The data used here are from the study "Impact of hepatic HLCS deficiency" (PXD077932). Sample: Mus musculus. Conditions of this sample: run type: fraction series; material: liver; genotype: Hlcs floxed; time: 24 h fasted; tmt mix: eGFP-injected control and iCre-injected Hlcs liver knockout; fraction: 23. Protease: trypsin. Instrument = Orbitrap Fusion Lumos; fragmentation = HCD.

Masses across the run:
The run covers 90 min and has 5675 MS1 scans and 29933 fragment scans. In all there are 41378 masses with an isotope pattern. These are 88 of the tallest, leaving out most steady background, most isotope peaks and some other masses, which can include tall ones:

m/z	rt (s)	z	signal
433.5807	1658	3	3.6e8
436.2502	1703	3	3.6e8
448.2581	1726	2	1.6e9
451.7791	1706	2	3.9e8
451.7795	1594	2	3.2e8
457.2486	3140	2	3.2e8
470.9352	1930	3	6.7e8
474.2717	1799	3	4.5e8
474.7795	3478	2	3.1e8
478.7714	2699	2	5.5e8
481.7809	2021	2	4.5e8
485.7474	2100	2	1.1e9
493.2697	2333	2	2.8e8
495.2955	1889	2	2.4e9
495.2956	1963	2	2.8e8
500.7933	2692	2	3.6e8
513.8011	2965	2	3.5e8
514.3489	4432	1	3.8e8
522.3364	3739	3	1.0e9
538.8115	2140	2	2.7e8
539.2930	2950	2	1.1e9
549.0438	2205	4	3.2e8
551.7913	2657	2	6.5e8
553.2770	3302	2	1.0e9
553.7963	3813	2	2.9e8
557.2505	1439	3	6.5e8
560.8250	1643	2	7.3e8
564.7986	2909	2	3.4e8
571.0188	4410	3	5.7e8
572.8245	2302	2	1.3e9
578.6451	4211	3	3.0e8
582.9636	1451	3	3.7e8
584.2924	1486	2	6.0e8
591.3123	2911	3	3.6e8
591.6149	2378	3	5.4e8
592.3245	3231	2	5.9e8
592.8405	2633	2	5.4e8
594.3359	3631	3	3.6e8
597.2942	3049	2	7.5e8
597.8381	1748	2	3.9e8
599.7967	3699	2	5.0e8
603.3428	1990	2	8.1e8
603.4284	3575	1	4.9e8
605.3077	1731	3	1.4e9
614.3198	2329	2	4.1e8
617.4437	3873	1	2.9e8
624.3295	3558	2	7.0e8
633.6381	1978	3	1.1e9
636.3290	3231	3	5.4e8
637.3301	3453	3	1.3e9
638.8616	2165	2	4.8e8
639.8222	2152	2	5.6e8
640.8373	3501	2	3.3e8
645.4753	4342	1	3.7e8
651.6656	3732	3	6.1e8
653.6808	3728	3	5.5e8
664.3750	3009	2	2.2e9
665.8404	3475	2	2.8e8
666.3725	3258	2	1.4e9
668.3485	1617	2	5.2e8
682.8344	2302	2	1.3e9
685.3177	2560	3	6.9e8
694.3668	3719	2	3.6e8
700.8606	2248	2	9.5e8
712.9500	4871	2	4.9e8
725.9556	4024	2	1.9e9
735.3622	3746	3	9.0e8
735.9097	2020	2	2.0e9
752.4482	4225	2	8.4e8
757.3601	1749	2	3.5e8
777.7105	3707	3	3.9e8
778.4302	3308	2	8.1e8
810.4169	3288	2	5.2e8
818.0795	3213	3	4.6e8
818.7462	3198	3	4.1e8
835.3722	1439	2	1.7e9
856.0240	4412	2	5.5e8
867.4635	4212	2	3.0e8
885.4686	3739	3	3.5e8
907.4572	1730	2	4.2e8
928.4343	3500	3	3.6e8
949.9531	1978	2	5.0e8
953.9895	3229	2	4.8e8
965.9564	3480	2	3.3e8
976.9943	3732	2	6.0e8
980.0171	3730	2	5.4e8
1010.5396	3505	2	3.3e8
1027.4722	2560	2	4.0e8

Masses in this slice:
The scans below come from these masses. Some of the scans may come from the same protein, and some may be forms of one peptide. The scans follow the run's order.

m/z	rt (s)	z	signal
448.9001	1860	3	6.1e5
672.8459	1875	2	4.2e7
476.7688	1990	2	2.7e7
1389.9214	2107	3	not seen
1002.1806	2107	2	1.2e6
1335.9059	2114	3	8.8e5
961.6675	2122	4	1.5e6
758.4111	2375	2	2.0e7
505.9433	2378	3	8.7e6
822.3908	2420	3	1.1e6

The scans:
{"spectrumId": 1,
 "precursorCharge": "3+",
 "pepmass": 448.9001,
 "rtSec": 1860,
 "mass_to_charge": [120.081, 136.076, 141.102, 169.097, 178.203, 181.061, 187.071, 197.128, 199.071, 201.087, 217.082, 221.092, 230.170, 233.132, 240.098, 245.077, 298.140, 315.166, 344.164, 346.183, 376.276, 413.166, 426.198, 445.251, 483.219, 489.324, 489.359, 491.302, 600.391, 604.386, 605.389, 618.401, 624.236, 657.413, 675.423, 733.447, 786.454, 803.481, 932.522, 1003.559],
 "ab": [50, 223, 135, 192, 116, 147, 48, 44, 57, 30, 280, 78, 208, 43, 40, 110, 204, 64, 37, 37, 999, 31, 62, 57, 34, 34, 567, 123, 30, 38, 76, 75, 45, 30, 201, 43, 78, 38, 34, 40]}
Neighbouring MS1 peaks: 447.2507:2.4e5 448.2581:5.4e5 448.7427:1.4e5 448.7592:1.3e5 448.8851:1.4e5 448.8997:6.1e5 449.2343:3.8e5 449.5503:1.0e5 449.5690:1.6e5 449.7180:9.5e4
Suggested sequence: DEPAEQGELK[TMT6plex]
How sure: firm
Peak assignments: {"141.102": "PA-CO internal", "169.097": "PA internal", "187.071": "GE internal", "201.087": "AE internal", "217.082": "a2", "230.170": "intact tag", "245.077": "b2", "298.140": "EPA internal", "376.276": "y1", "413.166": "b4", "426.198": "PAEQ internal", "483.219": "PAEQG internal", "489.359": "y2", "600.391": "y3-H2O", "618.401": "y3", "657.413": "y4-H2O", "675.423": "y4", "786.454": "y5-NH3", "803.481": "y5", "932.522": "y6", "1003.559": "y7"}

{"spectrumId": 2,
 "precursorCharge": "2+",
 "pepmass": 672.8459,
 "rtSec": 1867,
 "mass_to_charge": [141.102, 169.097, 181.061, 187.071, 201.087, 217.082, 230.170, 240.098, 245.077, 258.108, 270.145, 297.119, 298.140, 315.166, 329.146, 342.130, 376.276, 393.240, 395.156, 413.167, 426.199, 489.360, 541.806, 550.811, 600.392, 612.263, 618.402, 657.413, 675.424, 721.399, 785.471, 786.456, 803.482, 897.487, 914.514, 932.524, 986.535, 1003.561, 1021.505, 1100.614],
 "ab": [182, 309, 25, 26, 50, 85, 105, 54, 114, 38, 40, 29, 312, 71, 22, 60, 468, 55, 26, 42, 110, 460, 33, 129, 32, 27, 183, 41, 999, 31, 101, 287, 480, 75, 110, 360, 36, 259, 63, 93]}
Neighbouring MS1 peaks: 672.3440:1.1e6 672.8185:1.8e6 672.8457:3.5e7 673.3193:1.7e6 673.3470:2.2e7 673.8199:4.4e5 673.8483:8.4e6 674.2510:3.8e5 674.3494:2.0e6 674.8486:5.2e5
The same neutral mass as scan 1, at another charge and at about the same time. Shared peaks include that scan's b4, y1, y2, y3, y4, y5, y6 and y7.
Suggested sequence: DEPAEQGELK[TMT6plex]
How sure: firm
Peak assignments: {"141.102": "PA-CO internal", "169.097": "PA internal", "187.071": "GE internal", "201.087": "AE internal", "217.082": "a2", "230.170": "intact tag", "240.098": "EQ-H2O internal", "245.077": "b2", "258.108": "EQ internal", "298.140": "EPA internal", "329.146": "AEQ internal", "342.130": "b3", "376.276": "y1", "393.240": "y5-H2O++", "395.156": "b4-H2O", "413.167": "b4", "426.199": "PAEQ internal", "489.360": "y2", "541.806": "y8-H2O++", "550.811": "y8++", "600.392": "y3-H2O", "612.263": "PAEQGE internal", "618.402": "y3", "657.413": "y4-H2O", "675.424": "y4", "785.471": "y5-H2O", "786.456": "y5-NH3", "803.482": "y5", "914.514": "y6-H2O", "932.524": "y6", "986.535": "y7-NH3", "1003.561": "y7", "1100.614": "y8"}

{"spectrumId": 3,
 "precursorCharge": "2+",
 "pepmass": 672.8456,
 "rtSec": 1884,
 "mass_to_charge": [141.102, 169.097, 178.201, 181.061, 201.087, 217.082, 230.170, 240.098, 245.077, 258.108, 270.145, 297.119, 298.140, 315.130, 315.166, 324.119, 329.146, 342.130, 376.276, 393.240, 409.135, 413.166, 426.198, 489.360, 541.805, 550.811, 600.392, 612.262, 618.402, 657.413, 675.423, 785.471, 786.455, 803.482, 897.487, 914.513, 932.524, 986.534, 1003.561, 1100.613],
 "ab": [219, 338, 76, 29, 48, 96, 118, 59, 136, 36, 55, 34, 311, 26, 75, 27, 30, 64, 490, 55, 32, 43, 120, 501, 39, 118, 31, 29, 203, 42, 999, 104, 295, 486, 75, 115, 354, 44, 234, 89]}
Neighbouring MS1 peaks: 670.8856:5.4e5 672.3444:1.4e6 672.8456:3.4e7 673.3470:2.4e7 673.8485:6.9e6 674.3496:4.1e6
The same precursor as scan 2 and at about the same time. Recurring here: that scan's y2, y3, y4, y5, y6, y7, y8 and y8++.
Suggested sequence: DEPAEQGELK[TMT6plex]
How sure: firm
Peak assignments: {"141.102": "PA-CO internal", "169.097": "PA internal", "201.087": "AE internal", "217.082": "a2", "230.170": "intact tag", "240.098": "EQ-H2O internal", "245.077": "b2", "258.108": "EQ internal", "297.119": "EQG-H2O internal", "298.140": "EPA internal", "315.130": "EQG internal", "324.119": "b3-H2O", "329.146": "AEQ internal", "342.130": "b3", "376.276": "y1", "393.240": "y5-H2O++", "413.166": "b4", "426.198": "PAEQ internal", "489.360": "y2", "541.805": "y8-H2O++", "550.811": "y8++", "600.392": "y3-H2O", "612.262": "PAEQGE internal", "618.402": "y3", "657.413": "y4-H2O", "675.423": "y4", "785.471": "y5-H2O", "786.455": "y5-NH3", "803.482": "y5", "914.513": "y6-H2O", "932.524": "y6", "986.534": "y7-NH3", "1003.561": "y7", "1100.613": "y8"}

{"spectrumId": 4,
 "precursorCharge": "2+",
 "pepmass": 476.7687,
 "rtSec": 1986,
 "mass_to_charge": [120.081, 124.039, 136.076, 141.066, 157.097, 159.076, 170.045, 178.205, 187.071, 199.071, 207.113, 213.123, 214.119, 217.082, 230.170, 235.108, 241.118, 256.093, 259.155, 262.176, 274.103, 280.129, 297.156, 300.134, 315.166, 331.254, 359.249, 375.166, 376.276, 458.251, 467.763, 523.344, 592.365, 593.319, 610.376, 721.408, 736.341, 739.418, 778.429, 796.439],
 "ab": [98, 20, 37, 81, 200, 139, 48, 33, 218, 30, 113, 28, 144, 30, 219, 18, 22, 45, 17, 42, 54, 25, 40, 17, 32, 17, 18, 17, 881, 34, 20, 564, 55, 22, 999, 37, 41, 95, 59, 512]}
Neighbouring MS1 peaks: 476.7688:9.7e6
Suggested sequence: GVGESFK[TMT6plex]
How sure: firm
Peak assignments: {"120.081": "F immonium", "157.097": "b2", "159.076": "GE-CO internal", "187.071": "GE internal", "199.071": "ES-H2O internal", "207.113": "SF-CO internal", "214.119": "b3", "217.082": "ES internal", "230.170": "intact tag", "235.108": "SF internal", "256.093": "GES-H2O internal", "274.103": "GES internal", "359.249": "y1-NH3", "376.276": "y1", "467.763": "p-H2O++", "523.344": "y2", "592.365": "y3-H2O", "610.376": "y3", "721.408": "y4-H2O", "739.418": "y4", "778.429": "y5-H2O", "796.439": "y5"}

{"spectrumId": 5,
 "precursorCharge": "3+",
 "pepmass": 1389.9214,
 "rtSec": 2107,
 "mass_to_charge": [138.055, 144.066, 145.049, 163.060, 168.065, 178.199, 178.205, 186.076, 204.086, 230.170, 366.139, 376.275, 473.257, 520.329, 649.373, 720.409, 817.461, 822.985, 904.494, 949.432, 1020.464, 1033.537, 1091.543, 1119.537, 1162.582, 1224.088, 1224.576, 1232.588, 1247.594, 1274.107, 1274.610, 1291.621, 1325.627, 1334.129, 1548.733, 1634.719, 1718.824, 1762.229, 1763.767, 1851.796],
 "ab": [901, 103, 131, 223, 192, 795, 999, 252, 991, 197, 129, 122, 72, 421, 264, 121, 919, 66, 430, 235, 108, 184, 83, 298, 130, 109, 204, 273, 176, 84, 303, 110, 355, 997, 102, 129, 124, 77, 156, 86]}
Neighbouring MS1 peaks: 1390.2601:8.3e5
Suggested sequence: [TMT6plex]-EN[Glycan:HexNAc2Hex8]GTDAVQEEEESPAEGSK[TMT6plex] picked at isotope +1
How sure: good
Peak assignments: {"138.055": "oxonium HexNAc fragment", "144.066": "oxonium HexNAc fragment", "168.065": "oxonium HexNAc-2H2O", "186.076": "oxonium HexNAc-H2O", "204.086": "oxonium HexNAc", "230.170": "intact tag", "366.139": "oxonium HexHexNAc", "376.275": "y1", "473.257": "b2", "520.329": "y3", "649.373": "y4", "720.409": "y5", "817.461": "y6", "904.494": "y7", "1033.537": "y8", "1162.582": "y9", "1232.588": "Y0++", "1291.621": "y10", "1334.129": "Y1++", "1548.733": "y12", "1718.824": "y14"}

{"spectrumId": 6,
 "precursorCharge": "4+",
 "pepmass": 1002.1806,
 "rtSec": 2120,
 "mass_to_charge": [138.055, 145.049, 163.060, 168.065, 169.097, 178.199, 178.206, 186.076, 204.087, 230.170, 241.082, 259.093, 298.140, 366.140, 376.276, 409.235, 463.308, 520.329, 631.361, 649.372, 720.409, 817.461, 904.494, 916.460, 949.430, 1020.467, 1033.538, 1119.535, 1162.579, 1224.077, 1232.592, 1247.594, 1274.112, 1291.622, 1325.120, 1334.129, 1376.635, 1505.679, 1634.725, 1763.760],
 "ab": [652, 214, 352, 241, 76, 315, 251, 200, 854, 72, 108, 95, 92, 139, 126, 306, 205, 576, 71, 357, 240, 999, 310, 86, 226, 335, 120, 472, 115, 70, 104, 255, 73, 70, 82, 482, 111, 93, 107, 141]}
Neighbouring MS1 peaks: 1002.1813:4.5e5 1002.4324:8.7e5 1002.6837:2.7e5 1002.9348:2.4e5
Suggested sequence: [TMT6plex]-EN[Glycan:HexNAc2Hex7]GTDAVQEEEESPAEGSK[TMT6plex] picked at isotope +1
How sure: good
Peak assignments: {"138.055": "oxonium HexNAc fragment", "168.065": "oxonium HexNAc-2H2O", "169.097": "PA internal", "186.076": "oxonium HexNAc-H2O", "204.087": "oxonium HexNAc", "230.170": "intact tag", "241.082": "EE-H2O internal", "259.093": "EE internal", "298.140": "PAE internal", "366.140": "oxonium HexHexNAc", "376.276": "y1", "409.235": "y6++", "463.308": "y2", "520.329": "y3", "631.361": "y4-H2O", "649.372": "y4", "720.409": "y5", "817.461": "y6", "904.494": "y7", "916.460": "b7", "1033.538": "y8", "1162.579": "y9", "1232.592": "Y0++", "1291.622": "y10", "1334.129": "Y1++"}

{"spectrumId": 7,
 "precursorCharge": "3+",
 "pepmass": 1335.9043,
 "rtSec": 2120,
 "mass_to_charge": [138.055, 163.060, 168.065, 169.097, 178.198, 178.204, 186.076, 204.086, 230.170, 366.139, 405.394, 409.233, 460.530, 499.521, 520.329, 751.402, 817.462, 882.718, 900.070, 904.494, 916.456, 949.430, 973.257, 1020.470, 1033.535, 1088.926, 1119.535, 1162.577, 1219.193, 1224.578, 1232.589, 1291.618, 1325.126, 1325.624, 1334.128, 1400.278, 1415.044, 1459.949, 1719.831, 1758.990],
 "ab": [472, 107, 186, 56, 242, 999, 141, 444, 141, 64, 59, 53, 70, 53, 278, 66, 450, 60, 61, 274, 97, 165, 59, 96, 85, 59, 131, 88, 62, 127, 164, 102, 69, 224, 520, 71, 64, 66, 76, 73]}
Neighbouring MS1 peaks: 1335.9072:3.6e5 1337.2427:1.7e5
Suggested sequence: [TMT6plex]-EN[Glycan:HexNAc2Hex7]GTDAVQEEEESPAEGSK[TMT6plex] picked at isotope +1
How sure: good
Peak assignments: {"138.055": "oxonium HexNAc fragment", "168.065": "oxonium HexNAc-2H2O", "169.097": "PA internal", "186.076": "oxonium HexNAc-H2O", "204.086": "oxonium HexNAc", "230.170": "intact tag", "366.139": "oxonium HexHexNAc", "409.233": "y6++", "520.329": "y3", "817.462": "y6", "904.494": "y7", "916.456": "b7", "1033.535": "y8", "1162.577": "y9", "1232.589": "Y0++", "1291.618": "y10", "1334.128": "Y1++"}

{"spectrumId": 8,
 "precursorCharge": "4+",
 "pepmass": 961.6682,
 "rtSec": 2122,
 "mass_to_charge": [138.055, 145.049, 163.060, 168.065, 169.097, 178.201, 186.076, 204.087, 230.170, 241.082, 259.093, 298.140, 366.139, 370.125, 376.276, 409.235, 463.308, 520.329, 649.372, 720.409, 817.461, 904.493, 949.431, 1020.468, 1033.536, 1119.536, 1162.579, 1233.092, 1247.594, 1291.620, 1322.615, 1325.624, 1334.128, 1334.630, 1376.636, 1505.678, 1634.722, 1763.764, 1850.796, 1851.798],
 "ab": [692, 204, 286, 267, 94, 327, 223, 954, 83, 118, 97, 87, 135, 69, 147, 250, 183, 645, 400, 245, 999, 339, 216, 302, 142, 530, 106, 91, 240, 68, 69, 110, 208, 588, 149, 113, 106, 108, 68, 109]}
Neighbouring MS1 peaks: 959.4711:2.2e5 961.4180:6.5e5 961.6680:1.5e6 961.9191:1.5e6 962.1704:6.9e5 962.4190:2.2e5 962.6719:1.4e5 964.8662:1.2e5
Suggested sequence: none found

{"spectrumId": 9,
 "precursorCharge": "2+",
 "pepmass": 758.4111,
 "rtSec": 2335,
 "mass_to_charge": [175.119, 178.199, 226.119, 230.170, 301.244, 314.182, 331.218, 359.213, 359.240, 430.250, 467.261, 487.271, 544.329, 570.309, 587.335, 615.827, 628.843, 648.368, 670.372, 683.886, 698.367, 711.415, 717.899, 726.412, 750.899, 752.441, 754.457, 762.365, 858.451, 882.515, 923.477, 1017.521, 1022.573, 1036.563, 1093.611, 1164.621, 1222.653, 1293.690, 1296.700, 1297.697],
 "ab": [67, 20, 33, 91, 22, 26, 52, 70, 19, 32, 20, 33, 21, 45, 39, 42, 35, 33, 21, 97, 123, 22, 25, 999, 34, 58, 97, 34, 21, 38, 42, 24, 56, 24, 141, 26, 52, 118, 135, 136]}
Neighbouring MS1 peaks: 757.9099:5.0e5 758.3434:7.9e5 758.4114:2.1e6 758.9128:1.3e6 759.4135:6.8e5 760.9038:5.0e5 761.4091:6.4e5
Suggested sequence: [TMT6plex]-EAGM[Oxidation]QPQLQIR
How sure: good
Peak assignments: {"175.119": "y1", "230.170": "intact tag", "331.218": "a1", "359.213": "b1", "430.250": "b2", "487.271": "b3", "570.309": "b4-CH4SO", "698.367": "b5-CH4SO", "726.412": "p-CH4SO++", "754.457": "y6", "762.365": "b5", "882.515": "y7", "923.477": "b7-CH4SO", "1022.573": "y9-CH4SO", "1036.563": "b8-CH4SO", "1093.611": "y10-CH4SO", "1164.621": "b9-CH4SO"}

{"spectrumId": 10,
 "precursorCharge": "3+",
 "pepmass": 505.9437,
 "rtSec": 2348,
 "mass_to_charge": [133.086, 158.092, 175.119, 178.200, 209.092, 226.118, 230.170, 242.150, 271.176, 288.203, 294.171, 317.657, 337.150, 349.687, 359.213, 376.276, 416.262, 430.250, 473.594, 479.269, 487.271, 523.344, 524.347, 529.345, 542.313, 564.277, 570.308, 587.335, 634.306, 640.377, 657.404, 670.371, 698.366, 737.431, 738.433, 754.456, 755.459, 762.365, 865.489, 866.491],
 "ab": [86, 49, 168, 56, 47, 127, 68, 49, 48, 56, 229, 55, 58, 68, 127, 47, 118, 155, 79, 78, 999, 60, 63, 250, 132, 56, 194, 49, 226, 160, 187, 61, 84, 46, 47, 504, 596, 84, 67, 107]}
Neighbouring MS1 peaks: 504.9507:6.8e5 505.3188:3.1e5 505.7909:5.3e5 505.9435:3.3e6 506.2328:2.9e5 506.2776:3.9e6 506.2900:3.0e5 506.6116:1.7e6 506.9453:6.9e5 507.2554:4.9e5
Same neutral mass as scan 9, at another charge and at about the same time. Shared peaks include scan 9's b1, b2, b3, b5, y1 and y6.
Suggested sequence: [TMT6plex]-EAGM[Oxidation]QPQLQIR
How sure: firm
Peak assignments: {"158.092": "y1-NH3", "175.119": "y1", "226.118": "QP internal", "230.170": "intact tag", "242.150": "QL internal", "271.176": "y2-NH3", "288.203": "y2", "359.213": "b1", "416.262": "y3", "430.250": "b2", "487.271": "b3", "529.345": "y4", "570.308": "b4-CH4SO", "634.306": "b4", "640.377": "y5-NH3", "657.404": "y5", "698.366": "b5-CH4SO", "737.431": "y6-NH3", "754.456": "y6", "762.365": "b5", "865.489": "y7-NH3"}

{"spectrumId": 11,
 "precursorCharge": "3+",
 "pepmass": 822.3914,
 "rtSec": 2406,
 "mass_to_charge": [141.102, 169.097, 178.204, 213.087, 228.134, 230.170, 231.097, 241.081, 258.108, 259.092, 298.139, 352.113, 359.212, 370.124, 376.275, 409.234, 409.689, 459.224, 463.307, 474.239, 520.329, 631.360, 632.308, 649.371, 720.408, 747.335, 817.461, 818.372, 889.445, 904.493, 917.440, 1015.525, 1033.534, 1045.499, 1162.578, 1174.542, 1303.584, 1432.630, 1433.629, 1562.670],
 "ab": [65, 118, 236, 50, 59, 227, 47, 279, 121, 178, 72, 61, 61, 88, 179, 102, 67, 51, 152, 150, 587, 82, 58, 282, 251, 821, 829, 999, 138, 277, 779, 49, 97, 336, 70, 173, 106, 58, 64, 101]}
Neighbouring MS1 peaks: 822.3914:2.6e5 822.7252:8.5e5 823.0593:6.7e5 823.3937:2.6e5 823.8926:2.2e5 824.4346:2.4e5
Suggested sequence: [TMT6plex]-EN[Deamidated]GTDAVQEEEESPAEGSK[TMT6plex]
How sure: firm
Peak assignments: {"141.102": "PA-CO internal", "169.097": "PA internal", "228.134": "VQ internal", "230.170": "intact tag", "231.097": "EE-CO internal", "241.081": "EE-H2O internal", "258.108": "QE internal", "259.092": "EE internal", "298.139": "PAE internal", "359.212": "b1", "376.275": "y1", "409.234": "y6++", "463.307": "y2", "474.239": "b2", "520.329": "y3", "631.360": "y4-H2O", "632.308": "b4", "649.371": "y4", "720.408": "y5", "747.335": "b5", "817.461": "y6", "818.372": "b6", "889.445": "a7", "904.493": "y7", "917.440": "b7", "1015.525": "y8-H2O", "1033.534": "y8", "1045.499": "b8", "1162.578": "y9", "1174.542": "b9", "1303.584": "b10", "1432.630": "b11", "1433.629": "b11 M+1"}

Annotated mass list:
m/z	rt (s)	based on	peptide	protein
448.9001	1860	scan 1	DEPAEQGELK[TMT6plex]	Hyou1
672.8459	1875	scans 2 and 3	DEPAEQGELK[TMT6plex]	Hyou1
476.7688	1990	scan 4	GVGESFK[TMT6plex]	Hyou1
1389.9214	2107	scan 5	[TMT6plex]-EN[Glycan:HexNAc2Hex8]GTDAVQEEEESPAEGSK[TMT6plex] picked at isotope +1	Hyou1
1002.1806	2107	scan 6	[TMT6plex]-EN[Glycan:HexNAc2Hex7]GTDAVQEEEESPAEGSK[TMT6plex] picked at isotope +1	Hyou1
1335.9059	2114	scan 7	[TMT6plex]-EN[Glycan:HexNAc2Hex7]GTDAVQEEEESPAEGSK[TMT6plex] picked at isotope +1	Hyou1
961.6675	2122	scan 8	unlabelled	-
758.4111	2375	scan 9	[TMT6plex]-EAGM[Oxidation]QPQLQIR	Hyou1
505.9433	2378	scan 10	[TMT6plex]-EAGM[Oxidation]QPQLQIR	Hyou1
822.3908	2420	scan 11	[TMT6plex]-EN[Deamidated]GTDAVQEEEESPAEGSK[TMT6plex]	Hyou1

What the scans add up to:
- Scans 1, 2, 3, 4, 5, 6, 7, 9, 10 and 11: 4 peptides of Hypoxia up-regulated protein 1 (Hyou1, Q9JKR6). These scans cover residues 252-262, 523-529 and 595-623 of its 999 residues.